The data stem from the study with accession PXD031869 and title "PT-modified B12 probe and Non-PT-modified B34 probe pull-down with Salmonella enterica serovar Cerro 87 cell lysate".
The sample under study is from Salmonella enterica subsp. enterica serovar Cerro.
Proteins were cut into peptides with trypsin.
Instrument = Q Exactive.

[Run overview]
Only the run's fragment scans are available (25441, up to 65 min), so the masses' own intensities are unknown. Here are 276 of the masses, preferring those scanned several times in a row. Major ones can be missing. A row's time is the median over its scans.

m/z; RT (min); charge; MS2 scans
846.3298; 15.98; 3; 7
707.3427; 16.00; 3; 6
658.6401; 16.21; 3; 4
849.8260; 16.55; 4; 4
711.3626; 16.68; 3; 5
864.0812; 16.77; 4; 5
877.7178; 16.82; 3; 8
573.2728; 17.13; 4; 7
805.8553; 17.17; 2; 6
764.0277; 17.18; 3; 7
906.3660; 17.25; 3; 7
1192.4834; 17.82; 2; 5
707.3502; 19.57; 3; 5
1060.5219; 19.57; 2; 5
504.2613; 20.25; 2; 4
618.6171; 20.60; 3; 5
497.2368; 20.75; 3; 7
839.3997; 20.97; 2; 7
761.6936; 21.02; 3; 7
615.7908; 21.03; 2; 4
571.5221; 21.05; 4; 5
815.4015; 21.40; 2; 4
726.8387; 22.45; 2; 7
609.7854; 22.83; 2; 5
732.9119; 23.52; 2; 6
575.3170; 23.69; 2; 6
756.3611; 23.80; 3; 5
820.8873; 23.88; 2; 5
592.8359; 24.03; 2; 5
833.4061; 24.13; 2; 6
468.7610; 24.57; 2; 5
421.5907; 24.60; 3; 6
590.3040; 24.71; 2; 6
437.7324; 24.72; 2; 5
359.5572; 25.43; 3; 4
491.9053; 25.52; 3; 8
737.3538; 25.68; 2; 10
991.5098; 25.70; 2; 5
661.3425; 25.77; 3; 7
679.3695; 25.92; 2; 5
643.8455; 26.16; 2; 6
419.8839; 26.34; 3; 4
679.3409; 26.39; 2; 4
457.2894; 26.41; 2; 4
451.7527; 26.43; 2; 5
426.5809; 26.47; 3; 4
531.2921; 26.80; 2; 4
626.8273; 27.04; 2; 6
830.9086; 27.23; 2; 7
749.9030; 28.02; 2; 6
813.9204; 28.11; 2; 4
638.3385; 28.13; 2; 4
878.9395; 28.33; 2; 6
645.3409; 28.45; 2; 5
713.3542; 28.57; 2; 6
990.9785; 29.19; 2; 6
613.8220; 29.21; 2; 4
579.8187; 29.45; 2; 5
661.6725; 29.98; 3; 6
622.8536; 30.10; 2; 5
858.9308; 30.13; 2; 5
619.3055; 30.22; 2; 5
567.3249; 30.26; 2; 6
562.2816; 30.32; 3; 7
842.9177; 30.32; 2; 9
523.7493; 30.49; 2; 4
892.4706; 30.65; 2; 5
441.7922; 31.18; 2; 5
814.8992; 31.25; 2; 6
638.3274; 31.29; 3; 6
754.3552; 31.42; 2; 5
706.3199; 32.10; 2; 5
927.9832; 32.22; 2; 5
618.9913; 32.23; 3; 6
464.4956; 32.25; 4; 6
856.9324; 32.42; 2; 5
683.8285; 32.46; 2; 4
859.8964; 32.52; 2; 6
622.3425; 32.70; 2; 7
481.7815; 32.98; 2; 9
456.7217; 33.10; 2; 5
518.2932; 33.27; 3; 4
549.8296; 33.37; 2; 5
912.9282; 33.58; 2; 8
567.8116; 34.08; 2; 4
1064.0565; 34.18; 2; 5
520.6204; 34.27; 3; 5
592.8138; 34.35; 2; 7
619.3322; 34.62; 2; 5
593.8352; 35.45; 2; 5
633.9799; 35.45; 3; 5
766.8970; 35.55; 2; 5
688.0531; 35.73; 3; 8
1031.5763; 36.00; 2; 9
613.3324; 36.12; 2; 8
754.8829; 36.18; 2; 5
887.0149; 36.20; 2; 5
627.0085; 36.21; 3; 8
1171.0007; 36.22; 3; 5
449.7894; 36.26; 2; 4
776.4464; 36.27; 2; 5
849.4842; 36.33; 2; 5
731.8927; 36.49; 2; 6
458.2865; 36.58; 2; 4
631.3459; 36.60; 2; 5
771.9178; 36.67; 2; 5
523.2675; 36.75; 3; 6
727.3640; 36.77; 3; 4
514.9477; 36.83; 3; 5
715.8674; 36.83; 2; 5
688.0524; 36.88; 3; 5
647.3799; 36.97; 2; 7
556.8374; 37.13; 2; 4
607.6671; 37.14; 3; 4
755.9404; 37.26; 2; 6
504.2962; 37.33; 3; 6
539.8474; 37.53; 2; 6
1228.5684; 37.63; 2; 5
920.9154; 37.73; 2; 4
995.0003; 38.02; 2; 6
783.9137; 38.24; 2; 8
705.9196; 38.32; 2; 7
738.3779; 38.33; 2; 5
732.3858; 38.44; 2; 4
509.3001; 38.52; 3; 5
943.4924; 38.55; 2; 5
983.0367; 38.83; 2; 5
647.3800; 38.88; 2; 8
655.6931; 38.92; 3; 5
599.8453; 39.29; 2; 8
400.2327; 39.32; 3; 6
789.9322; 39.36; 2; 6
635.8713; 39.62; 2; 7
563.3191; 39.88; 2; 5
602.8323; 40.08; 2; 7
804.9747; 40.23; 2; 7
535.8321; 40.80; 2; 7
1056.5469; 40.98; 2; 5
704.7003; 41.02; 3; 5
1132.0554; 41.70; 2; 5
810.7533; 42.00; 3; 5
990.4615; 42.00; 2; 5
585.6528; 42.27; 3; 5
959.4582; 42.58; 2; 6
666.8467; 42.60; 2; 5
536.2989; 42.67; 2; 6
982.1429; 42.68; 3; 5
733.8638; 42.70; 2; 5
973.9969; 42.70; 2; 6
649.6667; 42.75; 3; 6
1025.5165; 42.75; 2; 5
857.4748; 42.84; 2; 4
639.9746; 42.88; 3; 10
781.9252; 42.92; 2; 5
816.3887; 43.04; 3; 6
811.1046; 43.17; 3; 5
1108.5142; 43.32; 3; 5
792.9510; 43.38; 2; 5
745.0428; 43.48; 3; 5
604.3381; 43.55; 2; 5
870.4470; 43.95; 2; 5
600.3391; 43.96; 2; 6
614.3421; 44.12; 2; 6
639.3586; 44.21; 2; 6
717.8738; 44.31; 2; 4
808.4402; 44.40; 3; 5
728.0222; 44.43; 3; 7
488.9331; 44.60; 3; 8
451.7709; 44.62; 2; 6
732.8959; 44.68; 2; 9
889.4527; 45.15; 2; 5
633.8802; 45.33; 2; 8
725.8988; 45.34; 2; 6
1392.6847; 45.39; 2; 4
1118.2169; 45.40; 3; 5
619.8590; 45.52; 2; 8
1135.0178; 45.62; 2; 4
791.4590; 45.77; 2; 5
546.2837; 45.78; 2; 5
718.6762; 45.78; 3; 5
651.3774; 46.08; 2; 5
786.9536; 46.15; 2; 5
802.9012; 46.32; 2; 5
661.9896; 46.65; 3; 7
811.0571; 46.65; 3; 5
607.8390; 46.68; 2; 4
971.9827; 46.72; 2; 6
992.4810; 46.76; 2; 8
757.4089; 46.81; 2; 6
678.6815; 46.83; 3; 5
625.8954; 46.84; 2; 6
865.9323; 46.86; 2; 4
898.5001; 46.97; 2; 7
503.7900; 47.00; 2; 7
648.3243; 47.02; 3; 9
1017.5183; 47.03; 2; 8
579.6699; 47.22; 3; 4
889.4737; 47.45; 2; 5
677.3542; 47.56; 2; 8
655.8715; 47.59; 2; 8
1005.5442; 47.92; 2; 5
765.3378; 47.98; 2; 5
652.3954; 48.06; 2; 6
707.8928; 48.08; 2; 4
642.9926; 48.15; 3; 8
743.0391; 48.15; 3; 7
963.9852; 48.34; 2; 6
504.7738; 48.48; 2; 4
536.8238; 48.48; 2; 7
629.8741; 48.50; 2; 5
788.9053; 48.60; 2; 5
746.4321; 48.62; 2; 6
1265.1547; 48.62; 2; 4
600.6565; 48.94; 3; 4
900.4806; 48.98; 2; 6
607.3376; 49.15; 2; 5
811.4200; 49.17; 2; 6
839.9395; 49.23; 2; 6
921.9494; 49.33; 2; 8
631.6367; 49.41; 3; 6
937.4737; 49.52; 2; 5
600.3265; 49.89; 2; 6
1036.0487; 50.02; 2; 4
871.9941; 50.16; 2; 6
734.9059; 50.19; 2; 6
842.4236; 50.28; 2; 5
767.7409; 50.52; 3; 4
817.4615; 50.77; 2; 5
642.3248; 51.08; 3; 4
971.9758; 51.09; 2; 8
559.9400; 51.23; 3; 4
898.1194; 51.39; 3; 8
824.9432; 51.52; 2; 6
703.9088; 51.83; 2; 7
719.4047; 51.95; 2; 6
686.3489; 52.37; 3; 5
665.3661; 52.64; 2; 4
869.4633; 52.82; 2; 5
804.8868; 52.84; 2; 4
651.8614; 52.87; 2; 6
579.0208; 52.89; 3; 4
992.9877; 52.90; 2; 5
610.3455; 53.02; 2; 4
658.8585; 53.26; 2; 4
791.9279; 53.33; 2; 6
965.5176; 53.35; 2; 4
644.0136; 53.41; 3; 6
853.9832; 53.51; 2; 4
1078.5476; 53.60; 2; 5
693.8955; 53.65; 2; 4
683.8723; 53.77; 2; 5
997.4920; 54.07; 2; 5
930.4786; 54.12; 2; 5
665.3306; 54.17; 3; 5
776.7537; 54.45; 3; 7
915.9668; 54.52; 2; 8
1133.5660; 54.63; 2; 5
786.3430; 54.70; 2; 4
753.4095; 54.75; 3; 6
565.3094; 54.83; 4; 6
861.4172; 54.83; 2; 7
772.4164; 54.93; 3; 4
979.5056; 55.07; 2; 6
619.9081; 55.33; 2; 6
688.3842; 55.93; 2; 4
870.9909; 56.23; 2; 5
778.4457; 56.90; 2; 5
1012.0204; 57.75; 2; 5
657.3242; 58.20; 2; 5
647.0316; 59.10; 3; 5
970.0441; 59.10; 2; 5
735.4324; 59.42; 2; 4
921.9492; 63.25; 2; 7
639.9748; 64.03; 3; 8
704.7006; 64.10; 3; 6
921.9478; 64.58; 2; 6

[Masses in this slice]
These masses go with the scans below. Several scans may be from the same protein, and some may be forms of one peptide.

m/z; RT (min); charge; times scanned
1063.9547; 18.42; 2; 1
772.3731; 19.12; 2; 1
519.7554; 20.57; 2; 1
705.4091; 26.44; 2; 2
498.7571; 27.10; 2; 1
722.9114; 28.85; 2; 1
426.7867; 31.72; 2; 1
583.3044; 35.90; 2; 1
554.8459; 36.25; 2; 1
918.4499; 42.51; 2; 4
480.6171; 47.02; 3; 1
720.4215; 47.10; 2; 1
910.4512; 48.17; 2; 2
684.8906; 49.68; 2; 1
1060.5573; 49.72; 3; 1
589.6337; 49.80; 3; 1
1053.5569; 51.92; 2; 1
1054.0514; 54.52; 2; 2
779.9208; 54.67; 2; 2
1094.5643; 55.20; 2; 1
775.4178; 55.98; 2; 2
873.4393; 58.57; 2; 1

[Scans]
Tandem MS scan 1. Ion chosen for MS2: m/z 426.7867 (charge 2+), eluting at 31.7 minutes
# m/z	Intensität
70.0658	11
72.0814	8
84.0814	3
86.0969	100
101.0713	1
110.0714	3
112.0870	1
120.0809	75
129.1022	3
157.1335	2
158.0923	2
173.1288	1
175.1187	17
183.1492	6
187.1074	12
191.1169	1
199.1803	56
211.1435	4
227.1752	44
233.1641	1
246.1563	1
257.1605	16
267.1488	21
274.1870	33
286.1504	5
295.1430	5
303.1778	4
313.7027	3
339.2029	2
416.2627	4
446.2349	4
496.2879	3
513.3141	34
Best hit: LLLPIQR
How sure: confident, 98%
Lower-ranked matches: none close
Protein: Coiled-coil protein (A6E75_11605, A0A2T9QF43)
Peak labels: [(70.0658, "imm(P)"), (86.0969, "imm(L/I)"), (101.0713, "imm(Q)"), (112.0870, "imm(R-NH3)"), (158.0923, "y1-NH3"), (175.1187, "y1"), (183.1492, "internal LP-CO"), (199.1803, "a2"), (211.1435, "internal LP"), (227.1752, "b2"), (257.1605, "y4^2"), (286.1504, "y2-NH3"), (303.1778, "y2"), (313.7027, "y5^2"), (339.2029, "internal PIQ"), (416.2627, "y3"), (496.2879, "y4-NH3"), (513.3141, "y4")]

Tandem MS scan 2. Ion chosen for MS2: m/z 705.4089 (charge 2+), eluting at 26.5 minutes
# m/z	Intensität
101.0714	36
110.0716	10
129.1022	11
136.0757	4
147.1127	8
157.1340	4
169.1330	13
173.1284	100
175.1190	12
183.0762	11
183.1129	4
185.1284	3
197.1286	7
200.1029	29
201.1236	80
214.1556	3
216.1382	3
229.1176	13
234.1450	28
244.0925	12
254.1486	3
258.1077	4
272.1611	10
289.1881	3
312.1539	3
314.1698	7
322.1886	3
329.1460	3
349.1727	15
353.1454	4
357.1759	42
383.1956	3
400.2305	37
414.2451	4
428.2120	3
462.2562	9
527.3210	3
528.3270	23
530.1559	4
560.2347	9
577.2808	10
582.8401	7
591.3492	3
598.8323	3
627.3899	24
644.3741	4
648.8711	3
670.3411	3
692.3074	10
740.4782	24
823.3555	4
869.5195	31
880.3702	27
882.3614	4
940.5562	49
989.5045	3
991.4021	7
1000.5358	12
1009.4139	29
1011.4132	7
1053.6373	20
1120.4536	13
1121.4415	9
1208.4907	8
Best hit: LDQLAEIVKPQR
How sure: confident, 99%
Lower-ranked matches: none close
Protein: Ribosome-binding ATPase YchF (ychF, A0A2T9Q3M2)
Peak labels: [(101.0714, "imm(Q)"), (157.1340, "internal LA-CO"), (175.1190, "y1"), (185.1284, "internal LA"), (201.1236, "a2"), (229.1176, "b2"), (244.0925, "internal DQ"), (314.1698, "internal LAE"), (357.1759, "b3"), (400.2305, "y3"), (428.2120, "internal DQLA"), (527.3210, "y9^2"), (528.3270, "y4"), (582.8401, "y10-NH3^2"), (591.3492, "y10^2"), (627.3899, "y5"), (648.8711, "y11^2"), (670.3411, "b6"), (740.4782, "y6"), (869.5195, "y7"), (940.5562, "y8"), (1053.6373, "y9")]
Likely also present: SLAQEGMDDLDSK (2+, m/z 704.82): y1 147.1127, y2 234.1450, b3 272.1611, y3 349.1727, y4 462.2562, y5 577.2808, y6 692.3074, y8 880.3702, y9 1009.4139

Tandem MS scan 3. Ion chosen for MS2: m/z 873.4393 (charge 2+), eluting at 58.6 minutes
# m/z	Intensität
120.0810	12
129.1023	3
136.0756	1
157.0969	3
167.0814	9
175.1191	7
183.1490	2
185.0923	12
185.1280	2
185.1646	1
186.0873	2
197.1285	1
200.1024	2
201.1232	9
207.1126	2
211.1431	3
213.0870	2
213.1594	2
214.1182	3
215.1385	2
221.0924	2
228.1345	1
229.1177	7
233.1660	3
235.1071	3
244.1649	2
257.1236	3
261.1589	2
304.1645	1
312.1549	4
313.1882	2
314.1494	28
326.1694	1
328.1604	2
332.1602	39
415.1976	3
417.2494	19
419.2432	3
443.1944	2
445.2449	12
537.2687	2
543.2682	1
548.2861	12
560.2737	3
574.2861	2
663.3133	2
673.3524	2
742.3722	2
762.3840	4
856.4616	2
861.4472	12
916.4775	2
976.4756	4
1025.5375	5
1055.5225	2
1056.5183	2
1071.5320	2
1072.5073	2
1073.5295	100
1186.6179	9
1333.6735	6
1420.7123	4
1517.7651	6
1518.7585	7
Best hit: VEPSFIPDVVDEMLR
How sure: confident, 99%
Lower-ranked matches: none close
Protein: L-cysteine desulfhydrase Cds1 (cds1, A0A2T9Q8E7)
Peak labels: [(120.0810, "imm(F)"), (157.0969, "internal PS-CO"), (167.0814, "internal PS-H2O"), (175.1191, "y1"), (183.1490, "internal IP-CO"), (185.0923, "internal PS"), (201.1232, "a2"), (207.1126, "internal SF-CO"), (211.1431, "internal IP"), (213.0870, "internal PD"), (229.1177, "b2"), (233.1660, "internal FI-CO"), (235.1071, "internal SF"), (261.1589, "internal FI"), (312.1549, "internal PDV"), (314.1494, "internal PSF-H2O"), (326.1694, "b3"), (332.1602, "internal PSF"), (419.2432, "y3"), (445.2449, "internal PSFI"), (537.2687, "y9^2"), (548.2861, "y4"), (560.2737, "b5"), (663.3133, "y5"), (673.3524, "b6"), (762.3840, "y6"), (861.4472, "y7"), (976.4756, "y8"), (1055.5225, "y9-H2O"), (1056.5183, "y9-H2O isotope"), (1073.5295, "y9"), (1186.6179, "y10"), (1333.6735, "y11"), (1420.7123, "y12"), (1517.7651, "y13"), (1518.7585, "y13 isotope")]

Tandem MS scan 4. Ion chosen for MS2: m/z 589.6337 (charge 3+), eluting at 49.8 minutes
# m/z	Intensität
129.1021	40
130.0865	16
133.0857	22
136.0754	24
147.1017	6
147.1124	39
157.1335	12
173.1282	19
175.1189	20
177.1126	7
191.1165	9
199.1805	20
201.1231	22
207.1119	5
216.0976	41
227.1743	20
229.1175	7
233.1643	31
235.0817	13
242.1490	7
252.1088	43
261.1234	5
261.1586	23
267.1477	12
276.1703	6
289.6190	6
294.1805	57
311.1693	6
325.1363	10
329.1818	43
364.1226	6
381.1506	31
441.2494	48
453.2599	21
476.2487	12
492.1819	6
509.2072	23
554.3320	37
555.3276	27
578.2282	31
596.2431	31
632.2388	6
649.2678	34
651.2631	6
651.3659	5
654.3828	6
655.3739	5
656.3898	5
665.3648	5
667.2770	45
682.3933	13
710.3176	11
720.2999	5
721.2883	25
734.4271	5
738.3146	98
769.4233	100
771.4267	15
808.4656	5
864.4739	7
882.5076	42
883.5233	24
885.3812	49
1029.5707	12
Best hit: NHEQSAAFLSQLFFK
How sure: confident, 99%
Lower-ranked matches: none close
Protein: Coiled-coil protein (A6E75_11605, A0A2T9QF43)
Peak labels: [(129.1021, "y1-H2O"), (130.0865, "y1-NH3"), (147.1124, "y1"), (173.1282, "internal LS-CO"), (201.1231, "internal LS"), (216.0976, "internal QS"), (233.1643, "internal FL-CO"), (235.0817, "b2-NH3"), (242.1490, "internal QL"), (252.1088, "b2"), (261.1586, "internal FL"), (276.1703, "y2-H2O"), (289.6190, "b5-H2O^2"), (294.1805, "y2"), (311.1693, "internal LSQ-H2O"), (325.1363, "b6-H2O^2"), (329.1818, "internal LSQ"), (364.1226, "b3-NH3"), (381.1506, "b3"), (441.2494, "y3"), (476.2487, "internal FLSQ"), (492.1819, "b4-NH3"), (509.2072, "b4"), (554.3320, "y4"), (578.2282, "b5-H2O"), (596.2431, "b5"), (649.2678, "b6-H2O"), (665.3648, "y5-NH3"), (667.2770, "b6"), (682.3933, "y5"), (710.3176, "a7"), (720.2999, "b7-H2O"), (721.2883, "b7-NH3"), (738.3146, "b7"), (769.4233, "y6"), (882.5076, "y7"), (885.3812, "b8"), (1029.5707, "y8")]

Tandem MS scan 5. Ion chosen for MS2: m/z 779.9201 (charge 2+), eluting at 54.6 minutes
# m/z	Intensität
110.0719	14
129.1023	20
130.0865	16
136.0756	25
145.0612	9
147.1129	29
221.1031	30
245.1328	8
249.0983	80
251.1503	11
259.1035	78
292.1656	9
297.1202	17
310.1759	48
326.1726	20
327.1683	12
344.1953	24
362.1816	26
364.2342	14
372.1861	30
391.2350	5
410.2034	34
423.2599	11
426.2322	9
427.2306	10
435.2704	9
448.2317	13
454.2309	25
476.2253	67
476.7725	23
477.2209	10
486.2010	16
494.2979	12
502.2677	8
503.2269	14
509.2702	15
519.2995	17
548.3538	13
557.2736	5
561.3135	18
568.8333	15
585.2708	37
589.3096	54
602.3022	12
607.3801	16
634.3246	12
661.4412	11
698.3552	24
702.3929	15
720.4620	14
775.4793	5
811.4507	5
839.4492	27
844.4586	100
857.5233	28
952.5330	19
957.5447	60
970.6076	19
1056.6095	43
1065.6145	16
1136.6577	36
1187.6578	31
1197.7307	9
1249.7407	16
Best hit: SGNLMVLPLDQMLK
How sure: confident, 99%
Lower-ranked matches: none close
Protein: Protein HflK (hflK, A0A2T9QDD2)
Peak labels: [(129.1023, "y1-H2O"), (130.0865, "y1-NH3"), (145.0612, "b2"), (147.1129, "y1"), (259.1035, "b3"), (326.1726, "internal PLD"), (344.1953, "a4"), (372.1861, "b4"), (391.2350, "y3"), (454.2309, "internal PLDQ"), (486.2010, "b5-NH3"), (502.2677, "y4-NH3"), (503.2269, "b5"), (519.2995, "y4"), (585.2708, "b6-NH3"), (602.3022, "b6"), (634.3246, "y5"), (698.3552, "b7-NH3"), (844.4586, "y7"), (957.5447, "y8"), (1056.6095, "y9"), (1187.6578, "y10")]

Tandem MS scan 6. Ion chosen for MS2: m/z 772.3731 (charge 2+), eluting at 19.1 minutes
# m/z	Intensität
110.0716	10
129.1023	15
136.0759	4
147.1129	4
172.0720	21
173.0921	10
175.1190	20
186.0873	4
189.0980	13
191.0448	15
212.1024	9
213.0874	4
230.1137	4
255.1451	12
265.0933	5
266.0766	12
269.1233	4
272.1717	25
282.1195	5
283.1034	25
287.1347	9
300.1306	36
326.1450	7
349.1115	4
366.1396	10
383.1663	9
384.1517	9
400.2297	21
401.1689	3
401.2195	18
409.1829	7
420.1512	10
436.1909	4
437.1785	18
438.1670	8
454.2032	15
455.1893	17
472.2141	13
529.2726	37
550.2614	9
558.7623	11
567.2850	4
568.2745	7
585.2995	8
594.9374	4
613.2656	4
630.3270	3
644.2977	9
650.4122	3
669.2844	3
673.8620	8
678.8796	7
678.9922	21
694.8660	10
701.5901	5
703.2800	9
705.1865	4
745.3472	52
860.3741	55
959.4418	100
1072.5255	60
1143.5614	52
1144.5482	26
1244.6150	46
Best hit: NGQTAIVDTDEQPR
How sure: confident, 99%
Lower-ranked matches: none close
Protein: Acetyl-CoA C-acetyltransferase (A6E75_08005, A0A2T9QBR6)
Peak labels: [(172.0720, "b2"), (173.0921, "internal TA"), (175.1190, "y1"), (186.0873, "internal GQ"), (212.1024, "internal QT-H2O"), (230.1137, "internal QT"), (255.1451, "y2-NH3"), (269.1233, "internal GQT-H2O"), (272.1717, "y2"), (282.1195, "b3-H2O"), (283.1034, "b3-NH3"), (287.1347, "internal GQT"), (300.1306, "b3"), (383.1663, "b4-H2O"), (384.1517, "b4-NH3"), (400.2297, "y3"), (454.2032, "b5-H2O"), (455.1893, "b5-NH3"), (472.2141, "b5"), (529.2726, "y4"), (567.2850, "b6-H2O"), (568.2745, "b6-NH3"), (585.2995, "b6"), (644.2977, "y5"), (745.3472, "y6"), (860.3741, "y7"), (959.4418, "y8"), (1072.5255, "y9"), (1143.5614, "y10"), (1244.6150, "y11")]

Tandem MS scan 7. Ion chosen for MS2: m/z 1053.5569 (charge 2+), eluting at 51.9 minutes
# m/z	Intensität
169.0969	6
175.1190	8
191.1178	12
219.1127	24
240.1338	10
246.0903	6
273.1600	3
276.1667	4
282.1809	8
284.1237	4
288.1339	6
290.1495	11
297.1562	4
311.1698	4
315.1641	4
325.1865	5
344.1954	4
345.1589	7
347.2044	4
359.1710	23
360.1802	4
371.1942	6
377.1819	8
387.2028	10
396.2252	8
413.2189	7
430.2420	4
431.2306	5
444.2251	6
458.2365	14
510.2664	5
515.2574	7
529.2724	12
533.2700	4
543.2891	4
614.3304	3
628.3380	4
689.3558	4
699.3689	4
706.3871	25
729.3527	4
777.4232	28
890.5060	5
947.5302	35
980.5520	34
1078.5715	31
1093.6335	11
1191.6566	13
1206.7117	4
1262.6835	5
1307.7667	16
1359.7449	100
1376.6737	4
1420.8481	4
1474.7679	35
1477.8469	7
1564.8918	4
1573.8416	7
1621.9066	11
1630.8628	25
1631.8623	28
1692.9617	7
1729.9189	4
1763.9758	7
Best hit: AFASVGVDPALMGIAPVYATR
How sure: confident, 99%
Lower-ranked matches: none close
Protein: Acetyl-CoA C-acetyltransferase (A6E75_08005, A0A2T9QBR6)
Peak labels: [(169.0969, "internal PA"), (175.1190, "y1"), (191.1178, "a2"), (219.1127, "b2"), (276.1667, "y2"), (282.1809, "internal PAL"), (284.1237, "internal DPA"), (290.1495, "b3"), (315.1641, "internal ASVG"), (347.2044, "y3"), (359.1710, "b4-H2O"), (371.1942, "internal VGVD"), (377.1819, "b4"), (413.2189, "internal PALM"), (431.2306, "internal APVY"), (458.2365, "b5-H2O"), (510.2664, "y4"), (515.2574, "b6-H2O"), (533.2700, "b6"), (614.3304, "b7-H2O"), (689.3558, "y6-NH3"), (706.3871, "y6"), (729.3527, "b8-H2O"), (777.4232, "y7"), (890.5060, "y8"), (947.5302, "y9"), (1078.5715, "y10"), (1191.6566, "y11"), (1262.6835, "y12"), (1359.7449, "y13"), (1474.7679, "y14"), (1573.8416, "y15"), (1630.8628, "y16"), (1631.8623, "y16 isotope"), (1729.9189, "y17")]

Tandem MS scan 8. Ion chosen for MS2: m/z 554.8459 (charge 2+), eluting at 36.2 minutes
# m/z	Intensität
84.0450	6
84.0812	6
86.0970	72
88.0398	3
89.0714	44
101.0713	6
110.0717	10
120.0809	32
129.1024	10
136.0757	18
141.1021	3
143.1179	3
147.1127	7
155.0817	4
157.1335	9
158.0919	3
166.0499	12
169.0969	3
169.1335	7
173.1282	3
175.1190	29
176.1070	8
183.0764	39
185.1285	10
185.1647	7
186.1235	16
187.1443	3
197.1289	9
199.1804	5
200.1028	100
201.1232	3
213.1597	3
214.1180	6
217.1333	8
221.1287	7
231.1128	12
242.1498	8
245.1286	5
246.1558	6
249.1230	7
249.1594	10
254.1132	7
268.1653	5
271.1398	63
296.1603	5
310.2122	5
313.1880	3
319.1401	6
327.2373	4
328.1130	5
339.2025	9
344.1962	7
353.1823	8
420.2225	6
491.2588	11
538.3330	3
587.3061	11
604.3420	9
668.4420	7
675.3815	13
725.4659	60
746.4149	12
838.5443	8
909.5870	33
Best hit: AQALGLPVLAR
How sure: confident, 99%
Lower-ranked matches: none close
Protein: Acetyl-CoA C-acetyltransferase (A6E75_08005, A0A2T9QBR6)
Peak labels: [(84.0450, "imm(Q-NH3)"), (86.0970, "imm(L/I)"), (101.0713, "imm(Q)"), (157.1335, "internal AL-CO"), (158.0919, "y1-NH3"), (169.1335, "internal PV-CO"), (175.1190, "y1"), (183.0764, "b2-NH3"), (185.1285, "internal AL"), (185.1647, "internal VL-CO"), (197.1289, "internal PV"), (200.1028, "b2"), (213.1597, "internal VL"), (242.1498, "internal ALG"), (246.1558, "y2"), (254.1132, "b3-NH3"), (268.1653, "internal GLP"), (271.1398, "b3"), (310.2122, "internal LPV"), (313.1880, "internal QAL"), (538.3330, "y5-NH3"), (668.4420, "y6"), (725.4659, "y7"), (838.5443, "y8"), (909.5870, "y9")]

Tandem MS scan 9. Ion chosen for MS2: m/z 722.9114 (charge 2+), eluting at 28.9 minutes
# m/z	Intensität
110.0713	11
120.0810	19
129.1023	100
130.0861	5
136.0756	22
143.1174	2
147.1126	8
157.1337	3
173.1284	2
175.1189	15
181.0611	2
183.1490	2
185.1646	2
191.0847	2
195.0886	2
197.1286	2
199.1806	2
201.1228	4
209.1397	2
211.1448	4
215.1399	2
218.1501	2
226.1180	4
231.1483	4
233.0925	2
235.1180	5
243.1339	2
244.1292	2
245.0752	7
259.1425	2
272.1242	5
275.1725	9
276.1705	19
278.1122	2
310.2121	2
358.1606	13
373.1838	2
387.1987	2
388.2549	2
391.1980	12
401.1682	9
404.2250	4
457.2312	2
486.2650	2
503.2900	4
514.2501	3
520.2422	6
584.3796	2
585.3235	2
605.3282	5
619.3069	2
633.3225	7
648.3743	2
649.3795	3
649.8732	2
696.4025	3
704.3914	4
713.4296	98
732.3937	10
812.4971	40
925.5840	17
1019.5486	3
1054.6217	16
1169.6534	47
Best hit: FKDEIVPIVTQR
How sure: confident, 99%
Lower-ranked matches: none close
Protein: Acetyl-CoA C-acetyltransferase (A6E75_08005, A0A2T9QBR6)
Peak labels: [(120.0810, "imm(F)"), (173.1284, "internal VT-CO"), (175.1189, "y1"), (183.1490, "internal PI-CO"), (197.1286, "internal VP"), (201.1228, "internal VT"), (211.1448, "internal PI"), (215.1399, "internal EI-CO"), (243.1339, "internal EI"), (244.1292, "internal KD"), (245.0752, "internal DE"), (259.1425, "b2-NH3"), (276.1705, "b2"), (310.2121, "internal IVP"), (358.1606, "internal DEI"), (373.1838, "b3-H2O"), (387.1987, "y3-NH3"), (391.1980, "b3"), (404.2250, "y3"), (457.2312, "internal DEIV"), (486.2650, "y4-NH3"), (503.2900, "y4"), (520.2422, "b4"), (585.3235, "y10^2"), (605.3282, "a5"), (633.3225, "b5"), (649.3795, "y11^2"), (696.4025, "y6-NH3"), (713.4296, "y6"), (732.3937, "b6"), (812.4971, "y7"), (925.5840, "y8"), (1054.6217, "y9"), (1169.6534, "y10")]

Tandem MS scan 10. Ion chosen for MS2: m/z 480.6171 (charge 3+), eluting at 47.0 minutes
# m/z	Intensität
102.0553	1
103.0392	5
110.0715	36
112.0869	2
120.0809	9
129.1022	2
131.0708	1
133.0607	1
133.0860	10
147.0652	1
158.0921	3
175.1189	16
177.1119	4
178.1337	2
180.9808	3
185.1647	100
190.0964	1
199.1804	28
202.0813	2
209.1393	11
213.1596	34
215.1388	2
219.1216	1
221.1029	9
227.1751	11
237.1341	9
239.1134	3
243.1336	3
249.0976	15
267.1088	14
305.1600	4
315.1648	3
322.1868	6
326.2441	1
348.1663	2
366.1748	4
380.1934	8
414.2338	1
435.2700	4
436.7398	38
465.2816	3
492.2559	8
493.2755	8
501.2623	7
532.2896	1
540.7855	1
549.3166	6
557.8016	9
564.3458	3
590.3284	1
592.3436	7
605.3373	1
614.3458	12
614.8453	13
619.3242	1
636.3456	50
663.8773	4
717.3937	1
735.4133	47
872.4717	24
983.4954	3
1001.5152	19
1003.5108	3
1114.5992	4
Best hit: LVLLEHVSNLFR
How sure: confident, 99%
Lower-ranked matches: none close
Protein: Coiled-coil protein (A6E75_11605, A0A2T9QF43)
Peak labels: [(102.0553, "imm(E)"), (110.0715, "imm(H)"), (112.0869, "imm(R-NH3)"), (120.0809, "imm(F)"), (158.0921, "y1-NH3"), (175.1189, "y1"), (185.1647, "a2"), (199.1804, "internal LL-CO"), (202.0813, "internal SN"), (209.1393, "internal HV-CO"), (213.1596, "b2"), (215.1388, "internal LE-CO"), (227.1751, "internal LL"), (237.1341, "internal HV"), (239.1134, "internal EH-CO"), (243.1336, "internal LE"), (249.0976, "internal EH-H2O"), (267.1088, "internal EH"), (305.1600, "y2-NH3"), (315.1648, "internal SNL"), (322.1868, "y2"), (326.2441, "b3"), (348.1663, "internal EHV-H2O"), (366.1748, "internal EHV"), (380.1934, "internal LEH"), (414.2338, "internal VSNL"), (435.2700, "y3"), (436.7398, "y7^2"), (492.2559, "y8-H2O^2"), (493.2755, "internal LLEH"), (501.2623, "y8^2"), (532.2896, "y4-NH3"), (549.3166, "y4"), (557.8016, "y9^2"), (605.3373, "y10-H2O^2"), (614.3458, "y10^2"), (614.8453, "y10^2 isotope"), (619.3242, "y5-NH3"), (636.3456, "y5"), (663.8773, "y11^2"), (735.4133, "y6"), (872.4717, "y7"), (983.4954, "y8-H2O"), (1001.5152, "y8"), (1114.5992, "y9")]

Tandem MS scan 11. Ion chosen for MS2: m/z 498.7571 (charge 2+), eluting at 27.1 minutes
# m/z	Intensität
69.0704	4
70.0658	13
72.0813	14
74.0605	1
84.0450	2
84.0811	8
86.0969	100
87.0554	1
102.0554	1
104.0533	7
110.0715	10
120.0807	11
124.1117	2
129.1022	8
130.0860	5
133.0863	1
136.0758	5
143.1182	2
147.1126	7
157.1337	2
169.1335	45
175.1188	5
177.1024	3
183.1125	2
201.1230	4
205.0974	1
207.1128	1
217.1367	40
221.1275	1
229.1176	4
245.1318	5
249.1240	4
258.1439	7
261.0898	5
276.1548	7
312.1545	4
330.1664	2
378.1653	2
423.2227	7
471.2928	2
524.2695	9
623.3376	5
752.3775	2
Best hit: IMEVTFEK
How sure: confident, 99%
Lower-ranked matches: none close
Protein: 3-hydroxyacyl-[acyl-carrier-protein] dehydratase FabZ (fabZ, P0A1H9)
Peak labels: [(72.0813, "imm(V)"), (74.0605, "imm(T)"), (84.0450, "imm(E-H2O)"), (84.0811, "imm(K-NH3)"), (86.0969, "imm(L/I)"), (102.0554, "imm(E)"), (104.0533, "imm(M)"), (120.0807, "imm(F)"), (129.1022, "y1-H2O"), (130.0860, "y1-NH3"), (147.1126, "y1"), (183.1125, "internal VT-H2O"), (201.1230, "internal VT"), (217.1367, "a2"), (221.1275, "internal TF-CO"), (229.1176, "internal EV"), (245.1318, "b2"), (249.1240, "internal TF"), (258.1439, "y2-H2O"), (261.0898, "internal ME"), (276.1548, "y2"), (312.1545, "internal EVT-H2O"), (330.1664, "internal EVT"), (378.1653, "internal TFE"), (423.2227, "y3"), (524.2695, "y4"), (623.3376, "y5"), (752.3775, "y6")]

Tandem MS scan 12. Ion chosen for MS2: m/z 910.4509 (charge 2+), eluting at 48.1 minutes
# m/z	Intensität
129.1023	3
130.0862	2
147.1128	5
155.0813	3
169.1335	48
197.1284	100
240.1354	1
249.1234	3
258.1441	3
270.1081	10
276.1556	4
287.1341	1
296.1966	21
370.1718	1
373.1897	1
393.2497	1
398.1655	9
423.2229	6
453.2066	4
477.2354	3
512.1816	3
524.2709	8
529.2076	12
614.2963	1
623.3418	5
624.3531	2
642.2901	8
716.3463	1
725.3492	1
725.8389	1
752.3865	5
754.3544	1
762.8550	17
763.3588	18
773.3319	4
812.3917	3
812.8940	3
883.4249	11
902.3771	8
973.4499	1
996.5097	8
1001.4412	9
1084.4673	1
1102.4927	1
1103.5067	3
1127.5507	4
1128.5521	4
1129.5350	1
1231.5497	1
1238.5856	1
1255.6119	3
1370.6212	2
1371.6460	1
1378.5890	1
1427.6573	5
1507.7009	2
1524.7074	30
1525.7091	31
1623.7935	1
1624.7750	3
Relative to scan 11, the neutral mass is about 823.39 Da heavier. The peaks in common include that scan's y1, y2, y3, y4, y5 and y6.
Best hit: PVVPGDQMIMEVTFEK
How sure: confident, 99%
Lower-ranked matches: none close
Protein: 3-hydroxyacyl-[acyl-carrier-protein] dehydratase FabZ (fabZ, P0A1H9)
Peak labels: [(129.1023, "y1-H2O"), (130.0862, "y1-NH3"), (147.1128, "y1"), (155.0813, "internal PG"), (169.1335, "a2"), (197.1284, "b2"), (249.1234, "internal TF"), (258.1441, "y2-H2O"), (270.1081, "internal PGD"), (276.1556, "y2"), (296.1966, "b3"), (373.1897, "internal QMI"), (393.2497, "b4"), (398.1655, "internal PGDQ"), (423.2229, "y3"), (477.2354, "internal EVTF"), (524.2709, "y4"), (529.2076, "internal PGDQM"), (623.3418, "y5"), (642.2901, "internal PGDQMI"), (752.3865, "y6"), (762.8550, "y13^2"), (763.3588, "y13^2 isotope"), (812.3917, "y14^2"), (812.8940, "y14^2 isotope"), (883.4249, "y7"), (996.5097, "y8"), (1127.5507, "y9"), (1128.5521, "y9 isotope"), (1238.5856, "y10-NH3"), (1255.6119, "y10"), (1370.6212, "y11"), (1427.6573, "y12"), (1524.7074, "y13"), (1525.7091, "y13 isotope"), (1623.7935, "y14")]

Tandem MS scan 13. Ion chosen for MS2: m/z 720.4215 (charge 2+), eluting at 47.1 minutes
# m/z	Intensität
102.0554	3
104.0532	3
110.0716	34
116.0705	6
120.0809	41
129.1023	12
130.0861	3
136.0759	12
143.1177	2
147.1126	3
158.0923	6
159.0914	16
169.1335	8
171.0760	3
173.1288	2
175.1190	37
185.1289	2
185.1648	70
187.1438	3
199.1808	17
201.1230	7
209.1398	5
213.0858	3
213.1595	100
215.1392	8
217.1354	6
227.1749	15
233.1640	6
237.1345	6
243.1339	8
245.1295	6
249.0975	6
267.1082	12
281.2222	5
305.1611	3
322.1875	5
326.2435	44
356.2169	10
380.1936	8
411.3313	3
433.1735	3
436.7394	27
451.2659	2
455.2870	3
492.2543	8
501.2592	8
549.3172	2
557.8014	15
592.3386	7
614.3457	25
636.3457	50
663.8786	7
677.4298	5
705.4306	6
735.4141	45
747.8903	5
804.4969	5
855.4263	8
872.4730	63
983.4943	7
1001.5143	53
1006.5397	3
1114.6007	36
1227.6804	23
Same neutral mass as scan 10, in a different charge state and at about the same time. The peaks in common include scan 10's y7, y7^2, y8, y8^2, y9, y9^2, y10^2 and y11^2.
Best hit: LVLLEHVSNLFR
How sure: confident, 99%
Lower-ranked matches: none close
Protein: Coiled-coil protein (A6E75_11605, A0A2T9QF43)
Peak labels: [(102.0554, "imm(E)"), (110.0716, "imm(H)"), (120.0809, "imm(F)"), (158.0923, "y1-NH3"), (175.1190, "y1"), (185.1648, "a2"), (199.1808, "internal LL-CO"), (209.1398, "internal HV-CO"), (213.1595, "b2"), (215.1392, "internal LE-CO"), (227.1749, "internal LL"), (237.1345, "internal HV"), (243.1339, "internal LE"), (249.0975, "internal EH-H2O"), (267.1082, "internal EH"), (305.1611, "y2-NH3"), (322.1875, "y2"), (326.2435, "b3"), (356.2169, "internal LLE"), (380.1936, "internal LEH"), (436.7394, "y7^2"), (455.2870, "internal VLLE"), (492.2543, "y8-H2O^2"), (501.2592, "y8^2"), (549.3172, "y4"), (557.8014, "y9^2"), (614.3457, "y10^2"), (636.3457, "y5"), (663.8786, "y11^2"), (677.4298, "a6"), (705.4306, "b6"), (735.4141, "y6"), (804.4969, "b7"), (872.4730, "y7"), (1001.5143, "y8"), (1114.6007, "y9"), (1227.6804, "y10")]

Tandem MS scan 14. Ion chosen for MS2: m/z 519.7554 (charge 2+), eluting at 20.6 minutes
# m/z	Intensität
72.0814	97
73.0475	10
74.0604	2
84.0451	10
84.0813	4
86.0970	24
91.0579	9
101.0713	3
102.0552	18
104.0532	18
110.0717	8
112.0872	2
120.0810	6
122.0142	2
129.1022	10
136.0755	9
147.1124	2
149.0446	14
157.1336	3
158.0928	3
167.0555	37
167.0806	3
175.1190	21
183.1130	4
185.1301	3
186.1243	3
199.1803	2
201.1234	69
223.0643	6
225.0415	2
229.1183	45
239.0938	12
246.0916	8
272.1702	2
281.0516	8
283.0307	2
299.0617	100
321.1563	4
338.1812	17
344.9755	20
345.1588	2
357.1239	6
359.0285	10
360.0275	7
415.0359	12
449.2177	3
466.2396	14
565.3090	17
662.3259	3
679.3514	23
Best hit: VEMNVQYR
How sure: confident, 99%
Lower-ranked matches: none close
Protein: Protein HflK (hflK, A0A2T9QDD2)
Peak labels: [(72.0814, "imm(V)"), (84.0451, "imm(E-H2O)"), (101.0713, "imm(Q)"), (102.0552, "imm(E)"), (104.0532, "imm(M)"), (112.0872, "imm(R-NH3)"), (136.0755, "imm(Y)"), (158.0928, "y1-NH3"), (175.1190, "y1"), (201.1234, "a2"), (229.1183, "b2"), (246.0916, "internal MN"), (321.1563, "y2-NH3"), (338.1812, "y2"), (345.1588, "internal MNV"), (449.2177, "y3-NH3"), (466.2396, "y3"), (565.3090, "y4"), (662.3259, "y5-NH3"), (679.3514, "y5")]

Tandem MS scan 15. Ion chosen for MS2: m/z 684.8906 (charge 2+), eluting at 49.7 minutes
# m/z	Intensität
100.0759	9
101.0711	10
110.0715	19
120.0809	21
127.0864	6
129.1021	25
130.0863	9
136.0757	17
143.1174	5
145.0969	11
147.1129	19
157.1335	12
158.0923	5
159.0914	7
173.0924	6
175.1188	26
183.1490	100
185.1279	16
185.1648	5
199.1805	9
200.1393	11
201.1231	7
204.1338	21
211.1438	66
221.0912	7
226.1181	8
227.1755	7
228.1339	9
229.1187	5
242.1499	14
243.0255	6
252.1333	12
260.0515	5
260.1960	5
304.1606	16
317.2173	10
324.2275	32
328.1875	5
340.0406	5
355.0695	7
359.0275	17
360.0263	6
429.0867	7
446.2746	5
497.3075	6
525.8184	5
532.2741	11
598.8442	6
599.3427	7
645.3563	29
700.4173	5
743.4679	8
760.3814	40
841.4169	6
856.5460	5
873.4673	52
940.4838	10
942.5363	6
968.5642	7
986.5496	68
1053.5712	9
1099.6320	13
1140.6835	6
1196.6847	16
Best hit: ATPILIDIVEER
How sure: confident, 99%
Lower-ranked matches: none close
Protein: Alcohol dehydrogenase (A6E75_11660, A0A2T9QF08)
Peak labels: [(145.0969, "a2"), (158.0923, "y1-NH3"), (173.0924, "b2"), (175.1188, "y1"), (242.1499, "a3"), (252.1333, "b3-H2O"), (304.1606, "y2"), (324.2275, "internal PIL"), (328.1875, "internal DIV"), (532.2741, "y4"), (598.8442, "y10^2"), (599.3427, "y10^2 isotope"), (645.3563, "y5"), (760.3814, "y6"), (873.4673, "y7"), (986.5496, "y8"), (1099.6320, "y9"), (1196.6847, "y10")]

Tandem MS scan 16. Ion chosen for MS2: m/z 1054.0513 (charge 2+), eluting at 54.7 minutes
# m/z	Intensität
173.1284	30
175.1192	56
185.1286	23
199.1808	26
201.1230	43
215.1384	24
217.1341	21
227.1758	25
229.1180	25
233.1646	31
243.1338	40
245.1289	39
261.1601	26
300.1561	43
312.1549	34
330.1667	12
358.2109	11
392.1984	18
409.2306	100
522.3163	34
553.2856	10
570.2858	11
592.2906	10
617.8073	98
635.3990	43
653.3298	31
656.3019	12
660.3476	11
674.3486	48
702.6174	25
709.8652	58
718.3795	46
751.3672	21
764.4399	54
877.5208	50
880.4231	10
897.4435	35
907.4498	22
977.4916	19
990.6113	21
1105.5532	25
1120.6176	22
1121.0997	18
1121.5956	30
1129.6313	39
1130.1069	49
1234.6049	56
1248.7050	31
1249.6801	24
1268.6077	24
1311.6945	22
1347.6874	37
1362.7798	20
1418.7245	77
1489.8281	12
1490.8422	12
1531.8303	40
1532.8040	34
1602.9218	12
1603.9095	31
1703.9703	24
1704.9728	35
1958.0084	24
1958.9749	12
Best hit: no peptide assigned

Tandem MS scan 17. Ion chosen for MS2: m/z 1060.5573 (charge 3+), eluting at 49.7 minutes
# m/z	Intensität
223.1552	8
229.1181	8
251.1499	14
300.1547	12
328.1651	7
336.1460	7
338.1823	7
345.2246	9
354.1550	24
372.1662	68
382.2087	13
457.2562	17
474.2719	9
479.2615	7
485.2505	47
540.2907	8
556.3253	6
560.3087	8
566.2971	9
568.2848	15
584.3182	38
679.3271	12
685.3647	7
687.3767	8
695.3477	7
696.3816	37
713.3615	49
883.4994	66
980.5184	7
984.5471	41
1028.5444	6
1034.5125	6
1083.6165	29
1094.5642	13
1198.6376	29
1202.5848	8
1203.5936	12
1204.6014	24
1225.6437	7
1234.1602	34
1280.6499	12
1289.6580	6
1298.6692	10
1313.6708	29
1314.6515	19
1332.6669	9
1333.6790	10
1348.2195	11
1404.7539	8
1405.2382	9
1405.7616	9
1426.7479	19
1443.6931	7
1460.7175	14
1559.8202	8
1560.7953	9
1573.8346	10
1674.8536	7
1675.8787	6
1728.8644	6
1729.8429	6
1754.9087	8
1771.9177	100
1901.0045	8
Best hit: FSHLVEPGLNWKPTFIDDVTPVNVEAVR
How sure: confident, 99%
Lower-ranked matches: none close
Protein: Protein HflK (hflK, A0A2T9QDD2)
Peak labels: [(223.1552, "internal HL-CO"), (229.1181, "internal VE"), (251.1499, "internal HL"), (300.1547, "internal VEA"), (338.1823, "internal SHL"), (345.2246, "y3"), (354.1550, "b3-H2O"), (372.1662, "b3"), (382.2087, "internal PGLN"), (457.2562, "a4"), (474.2719, "y4"), (479.2615, "internal HLVE"), (485.2505, "b4"), (556.3253, "a5"), (568.2848, "internal PGLNW"), (584.3182, "b5"), (685.3647, "a6"), (687.3767, "y6"), (695.3477, "b6-H2O"), (696.3816, "internal PGLNWK"), (713.3615, "b6"), (883.4994, "y8"), (980.5184, "b9"), (984.5471, "y9"), (1083.6165, "y10"), (1094.5642, "b10"), (1198.6376, "y11"), (1225.6437, "y22-NH3^2"), (1234.1602, "y22^2"), (1280.6499, "b11"), (1289.6580, "y23-H2O^2"), (1298.6692, "y23^2"), (1313.6708, "y12"), (1348.2195, "y24^2"), (1404.7539, "y25^2"), (1426.7479, "y13"), (1573.8346, "y14"), (1674.8536, "y15"), (1754.9087, "y16-NH3"), (1771.9177, "y16")]

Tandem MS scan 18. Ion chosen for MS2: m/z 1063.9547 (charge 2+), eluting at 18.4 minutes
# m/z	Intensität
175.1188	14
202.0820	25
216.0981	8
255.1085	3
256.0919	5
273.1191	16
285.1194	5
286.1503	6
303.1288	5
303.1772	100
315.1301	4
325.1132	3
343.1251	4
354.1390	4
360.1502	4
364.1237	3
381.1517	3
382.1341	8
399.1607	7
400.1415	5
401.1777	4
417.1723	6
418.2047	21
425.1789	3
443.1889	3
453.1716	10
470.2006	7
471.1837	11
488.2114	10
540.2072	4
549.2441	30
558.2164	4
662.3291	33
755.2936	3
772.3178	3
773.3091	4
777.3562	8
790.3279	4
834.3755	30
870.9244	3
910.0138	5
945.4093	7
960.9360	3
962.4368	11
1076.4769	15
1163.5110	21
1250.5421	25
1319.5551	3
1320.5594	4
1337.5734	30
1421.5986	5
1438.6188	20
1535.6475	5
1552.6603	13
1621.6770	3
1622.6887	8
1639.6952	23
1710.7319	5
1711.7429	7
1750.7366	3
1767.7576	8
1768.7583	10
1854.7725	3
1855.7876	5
Best hit: SNASGASNTSSSNQGDIMDQR
How sure: confident, 99%
Lower-ranked matches: none close
Protein: Protein HflK (hflK, A0A2T9QDD2)
Peak labels: [(175.1188, "y1"), (202.0820, "b2"), (216.0981, "internal NT"), (255.1085, "b3-H2O"), (256.0919, "b3-NH3"), (273.1191, "b3"), (285.1194, "internal SNT-H2O"), (286.1503, "y2-NH3"), (303.1288, "internal SNT"), (303.1772, "y2"), (343.1251, "b4-NH3"), (360.1502, "b4"), (399.1607, "b5-H2O"), (400.1415, "b5-NH3"), (401.1777, "y3-NH3"), (417.1723, "b5"), (418.2047, "y3"), (470.2006, "b6-H2O"), (471.1837, "b6-NH3"), (488.2114, "b6"), (549.2441, "y4"), (558.2164, "b7-NH3"), (662.3291, "y5"), (772.3178, "b9-H2O"), (773.3091, "b9-NH3"), (777.3562, "y6"), (790.3279, "b9"), (834.3755, "y7"), (945.4093, "y8-NH3"), (962.4368, "y8"), (1076.4769, "y9"), (1163.5110, "y10"), (1250.5421, "y11"), (1319.5551, "y12-H2O"), (1320.5594, "y12-H2O isotope"), (1337.5734, "y12"), (1421.5986, "y13-NH3"), (1438.6188, "y13"), (1535.6475, "y14-NH3"), (1552.6603, "y14"), (1621.6770, "y15-H2O"), (1639.6952, "y15"), (1710.7319, "y16"), (1711.7429, "y16 isotope"), (1750.7366, "y17-NH3"), (1767.7576, "y17"), (1768.7583, "y17 isotope"), (1854.7725, "y18"), (1855.7876, "y18 isotope")]

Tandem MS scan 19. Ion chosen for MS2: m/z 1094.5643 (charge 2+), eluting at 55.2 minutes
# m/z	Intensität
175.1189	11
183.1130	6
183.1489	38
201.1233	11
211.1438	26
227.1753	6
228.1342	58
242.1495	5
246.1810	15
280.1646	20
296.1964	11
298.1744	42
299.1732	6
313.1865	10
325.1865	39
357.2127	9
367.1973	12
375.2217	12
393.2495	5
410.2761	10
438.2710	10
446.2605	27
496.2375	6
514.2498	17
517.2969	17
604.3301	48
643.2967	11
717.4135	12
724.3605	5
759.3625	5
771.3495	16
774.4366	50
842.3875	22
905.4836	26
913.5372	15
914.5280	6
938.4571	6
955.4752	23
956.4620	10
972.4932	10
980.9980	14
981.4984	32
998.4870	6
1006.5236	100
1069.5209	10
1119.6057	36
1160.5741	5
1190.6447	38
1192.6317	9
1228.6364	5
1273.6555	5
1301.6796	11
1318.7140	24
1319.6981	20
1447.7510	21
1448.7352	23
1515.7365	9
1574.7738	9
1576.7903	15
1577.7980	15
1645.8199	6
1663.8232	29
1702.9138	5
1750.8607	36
Best hit: LNPLSSEEQAITMGLSAAEVK
How sure: confident, 99%
Lower-ranked matches: none close
Protein: Coiled-coil protein (A6E75_11605, A0A2T9QF43)
Peak labels: [(183.1130, "internal LS-H2O"), (183.1489, "internal PL-CO"), (201.1233, "internal LS"), (211.1438, "internal PL"), (228.1342, "b2"), (246.1810, "y2"), (280.1646, "internal PLS-H2O"), (298.1744, "internal PLS"), (313.1865, "internal QAI"), (325.1865, "b3"), (357.2127, "y3-H2O"), (375.2217, "y3"), (410.2761, "a4"), (438.2710, "b4"), (446.2605, "y4"), (514.2498, "internal PLSSE"), (517.2969, "y5"), (604.3301, "y6"), (643.2967, "internal PLSSEE"), (717.4135, "y7"), (774.4366, "y8"), (905.4836, "y9"), (972.4932, "y19-NH3^2"), (980.9980, "y19^2"), (998.4870, "b9"), (1006.5236, "y10"), (1069.5209, "b10"), (1119.6057, "y11"), (1190.6447, "y12"), (1301.6796, "y13-NH3"), (1318.7140, "y13"), (1447.7510, "y14"), (1576.7903, "y15"), (1577.7980, "y15 isotope"), (1645.8199, "y16-H2O"), (1663.8232, "y16"), (1750.8607, "y17")]

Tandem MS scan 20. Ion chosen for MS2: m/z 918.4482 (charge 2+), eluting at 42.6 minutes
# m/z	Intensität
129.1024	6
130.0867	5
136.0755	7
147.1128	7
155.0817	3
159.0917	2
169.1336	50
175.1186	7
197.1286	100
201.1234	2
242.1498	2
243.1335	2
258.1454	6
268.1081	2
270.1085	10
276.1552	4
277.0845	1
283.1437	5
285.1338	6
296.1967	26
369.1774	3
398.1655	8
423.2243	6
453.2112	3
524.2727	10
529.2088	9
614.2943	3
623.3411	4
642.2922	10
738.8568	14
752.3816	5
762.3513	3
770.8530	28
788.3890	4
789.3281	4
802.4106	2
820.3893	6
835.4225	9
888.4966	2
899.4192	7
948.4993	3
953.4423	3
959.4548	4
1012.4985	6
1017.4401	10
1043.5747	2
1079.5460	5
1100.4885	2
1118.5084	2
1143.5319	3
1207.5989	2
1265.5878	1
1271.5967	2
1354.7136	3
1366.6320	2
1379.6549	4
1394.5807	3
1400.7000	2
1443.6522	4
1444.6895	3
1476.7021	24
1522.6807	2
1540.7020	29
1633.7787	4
Compared with scan 12, this peptide measures about 15.99 Da heavier. Recurring here: that scan's b2, b3, y1, y2, y3, y4, y5 and y6. Shifted by that mass: that scan's y7 to 899.4192, y8 to 1012.4985, y9 to 1143.5319, y10 to 1271.5967, y12 to 1443.6522.
Best hit: PVVPGDQMIM[Oxidation]EVTFEK
How sure: confident, 98%
Lower-ranked matches: none close
Protein: 3-hydroxyacyl-[acyl-carrier-protein] dehydratase FabZ (fabZ, P0A1H9)
Peak labels: [(129.1024, "y1-H2O"), (130.0867, "y1-NH3"), (147.1128, "y1"), (155.0817, "internal PG"), (169.1336, "a2"), (197.1286, "b2"), (201.1234, "internal VT"), (258.1454, "y2-H2O"), (270.1085, "internal PGD"), (276.1552, "y2"), (277.0845, "internal M[Oxidation]E"), (296.1967, "b3"), (369.1774, "internal VPGD"), (398.1655, "internal PGDQ"), (423.2243, "y3"), (524.2727, "y4"), (529.2088, "internal PGDQM"), (623.3411, "y5"), (642.2922, "internal PGDQMI"), (738.8568, "y13-CH4SO^2"), (752.3816, "y6"), (770.8530, "y13^2"), (788.3890, "y14-CH4SO^2"), (820.3893, "y14^2"), (835.4225, "y7-CH4SO"), (899.4192, "y7"), (948.4993, "y8-CH4SO"), (1012.4985, "y8"), (1079.5460, "y9-CH4SO"), (1143.5319, "y9"), (1207.5989, "y10-CH4SO"), (1271.5967, "y10"), (1379.6549, "y12-CH4SO"), (1443.6522, "y12"), (1476.7021, "y13-CH4SO"), (1522.6807, "y13-H2O"), (1540.7020, "y13")]

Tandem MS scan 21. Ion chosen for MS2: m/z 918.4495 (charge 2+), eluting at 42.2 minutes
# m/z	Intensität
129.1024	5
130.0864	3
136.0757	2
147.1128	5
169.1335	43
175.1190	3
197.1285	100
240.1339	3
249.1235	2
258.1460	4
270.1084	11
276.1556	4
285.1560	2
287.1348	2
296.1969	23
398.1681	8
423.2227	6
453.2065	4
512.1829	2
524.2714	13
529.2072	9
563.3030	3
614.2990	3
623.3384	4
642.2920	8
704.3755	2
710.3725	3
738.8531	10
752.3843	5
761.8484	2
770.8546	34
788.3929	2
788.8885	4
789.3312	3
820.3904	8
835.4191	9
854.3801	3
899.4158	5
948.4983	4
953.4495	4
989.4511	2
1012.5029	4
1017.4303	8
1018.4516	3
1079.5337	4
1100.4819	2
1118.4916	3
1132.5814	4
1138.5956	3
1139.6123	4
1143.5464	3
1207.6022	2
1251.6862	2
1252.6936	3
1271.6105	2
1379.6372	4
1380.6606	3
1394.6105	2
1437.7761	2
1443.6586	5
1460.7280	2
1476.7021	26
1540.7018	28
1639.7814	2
The same precursor as scan 20 and at about the same time. Recurring here: that scan's y7, y8, y9, y10, y12, y13, y13^2 and y14^2.
Best hit: PVVPGDQMIM[Oxidation]EVTFEK
How sure: confident, 98%
Lower-ranked matches: none close
Protein: 3-hydroxyacyl-[acyl-carrier-protein] dehydratase FabZ (fabZ, P0A1H9)
Peak labels: [(129.1024, "y1-H2O"), (130.0864, "y1-NH3"), (147.1128, "y1"), (169.1335, "a2"), (197.1285, "b2"), (249.1235, "internal TF"), (258.1460, "y2-H2O"), (270.1084, "internal PGD"), (276.1556, "y2"), (296.1969, "b3"), (398.1681, "internal PGDQ"), (423.2227, "y3"), (524.2714, "y4"), (529.2072, "internal PGDQM"), (623.3384, "y5"), (642.2920, "internal PGDQMI"), (738.8531, "y13-CH4SO^2"), (752.3843, "y6"), (761.8484, "y13-H2O^2"), (770.8546, "y13^2"), (788.3929, "y14-CH4SO^2"), (788.8885, "y14-CH4SO^2 isotope"), (820.3904, "y14^2"), (835.4191, "y7-CH4SO"), (899.4158, "y7"), (948.4983, "y8-CH4SO"), (1012.5029, "y8"), (1143.5464, "y9"), (1207.6022, "y10-CH4SO"), (1271.6105, "y10"), (1443.6586, "y12"), (1476.7021, "y13-CH4SO"), (1540.7018, "y13"), (1639.7814, "y14")]

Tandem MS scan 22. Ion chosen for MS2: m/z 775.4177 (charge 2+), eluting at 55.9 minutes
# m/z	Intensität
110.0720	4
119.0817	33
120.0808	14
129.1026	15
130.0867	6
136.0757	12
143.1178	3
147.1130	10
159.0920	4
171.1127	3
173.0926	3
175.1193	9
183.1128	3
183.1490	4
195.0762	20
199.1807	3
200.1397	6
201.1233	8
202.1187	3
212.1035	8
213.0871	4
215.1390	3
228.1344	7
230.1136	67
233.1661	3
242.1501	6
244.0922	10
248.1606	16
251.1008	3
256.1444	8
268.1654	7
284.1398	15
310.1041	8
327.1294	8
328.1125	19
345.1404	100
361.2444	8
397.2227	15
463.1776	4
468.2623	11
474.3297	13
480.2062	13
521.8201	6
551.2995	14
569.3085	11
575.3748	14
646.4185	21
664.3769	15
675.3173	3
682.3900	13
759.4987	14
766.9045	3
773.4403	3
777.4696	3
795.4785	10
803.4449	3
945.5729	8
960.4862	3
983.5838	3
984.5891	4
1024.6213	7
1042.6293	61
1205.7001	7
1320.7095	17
Best hit: not identified

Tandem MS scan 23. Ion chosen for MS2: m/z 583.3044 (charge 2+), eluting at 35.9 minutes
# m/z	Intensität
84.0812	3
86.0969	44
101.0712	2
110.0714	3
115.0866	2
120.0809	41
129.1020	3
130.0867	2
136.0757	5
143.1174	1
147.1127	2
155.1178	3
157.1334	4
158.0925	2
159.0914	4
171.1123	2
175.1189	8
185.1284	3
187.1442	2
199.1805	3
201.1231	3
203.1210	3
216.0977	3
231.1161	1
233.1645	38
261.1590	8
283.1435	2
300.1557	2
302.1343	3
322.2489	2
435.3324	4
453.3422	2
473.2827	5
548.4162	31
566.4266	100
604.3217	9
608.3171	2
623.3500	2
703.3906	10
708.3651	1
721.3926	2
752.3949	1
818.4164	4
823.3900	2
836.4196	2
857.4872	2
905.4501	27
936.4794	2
Best hit: TNIDLSQFAR as its M+1 isotope
How sure: tentative, 45%
Lower-ranked matches: none close
Peak labels: [(86.0969, "imm(L/I)"), (101.0712, "imm(Q)"), (120.0809, "imm(F)"), (158.0925, "y1-NH3"), (175.1189, "y1"), (216.0977, "b2"), (608.3171, "y5"), (703.3906, "y6-H2O"), (721.3926, "y6"), (818.4164, "y7-H2O"), (836.4196, "y7")]

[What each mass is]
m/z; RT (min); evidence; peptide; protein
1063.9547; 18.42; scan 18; SNASGASNTSSSNQGDIMDQR; hflK
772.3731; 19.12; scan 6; NGQTAIVDTDEQPR; Acetyl-CoA C-acetyltransferase (A0A2T9QBR6)
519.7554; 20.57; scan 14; VEMNVQYR; hflK
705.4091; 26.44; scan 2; LDQLAEIVKPQR; ychF
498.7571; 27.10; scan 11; IMEVTFEK; fabZ
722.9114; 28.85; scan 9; FKDEIVPIVTQR; Acetyl-CoA C-acetyltransferase (A0A2T9QBR6)
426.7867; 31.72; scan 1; LLLPIQR; Coiled-coil protein (A0A2T9QF43)
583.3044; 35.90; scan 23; TNIDLSQFAR as its M+1 isotope (only a guess); -
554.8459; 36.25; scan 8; AQALGLPVLAR; Acetyl-CoA C-acetyltransferase (A0A2T9QBR6)
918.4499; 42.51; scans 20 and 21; PVVPGDQMIM[Oxidation]EVTFEK; fabZ
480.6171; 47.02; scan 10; LVLLEHVSNLFR; Coiled-coil protein (A0A2T9QF43)
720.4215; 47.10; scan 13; LVLLEHVSNLFR; Coiled-coil protein (A0A2T9QF43)
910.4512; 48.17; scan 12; PVVPGDQMIMEVTFEK; fabZ
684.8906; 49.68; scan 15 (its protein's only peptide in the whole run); ATPILIDIVEER; Alcohol dehydrogenase (A0A2T9QF08) (rests on one peptide)
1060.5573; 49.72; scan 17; FSHLVEPGLNWKPTFIDDVTPVNVEAVR; hflK
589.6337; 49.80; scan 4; NHEQSAAFLSQLFFK; Coiled-coil protein (A0A2T9QF43)
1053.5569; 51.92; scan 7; AFASVGVDPALMGIAPVYATR; Acetyl-CoA C-acetyltransferase (A0A2T9QBR6)
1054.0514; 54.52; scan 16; unknown; -
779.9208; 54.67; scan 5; SGNLMVLPLDQMLK; hflK
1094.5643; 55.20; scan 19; LNPLSSEEQAITMGLSAAEVK; Coiled-coil protein (A0A2T9QF43)
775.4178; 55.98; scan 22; unknown; -
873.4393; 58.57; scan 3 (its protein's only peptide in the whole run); VEPSFIPDVVDEMLR; cds1 (rests on one peptide)

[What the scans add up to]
- Scans 1, 4, 10, 13 and 19: 4 peptides of Coiled-coil protein (A6E75_11605, A0A2T9QF43). These scans cover residues 85-91, 142-153, 181-195 and 320-340 of its 488 residues.
- Scans 5, 14, 17 and 18: 4 peptides of Protein HflK (hflK, A0A2T9QDD2). These scans cover residues 114-141, 159-166, 347-360 and 385-405 of its 419 residues.
- Scans 6, 7, 8 and 9: 4 peptides of Acetyl-CoA C-acetyltransferase (A6E75_08005, A0A2T9QBR6). These scans cover residues 195-220, 264-274 and 277-297 of its 392 residues.
- Scans 11, 12, 20 and 21: 2 peptides of 3-hydroxyacyl-[acyl-carrier-protein] dehydratase FabZ (fabZ, P0A1H9). These scans cover residues 104-119 of its 151 residues.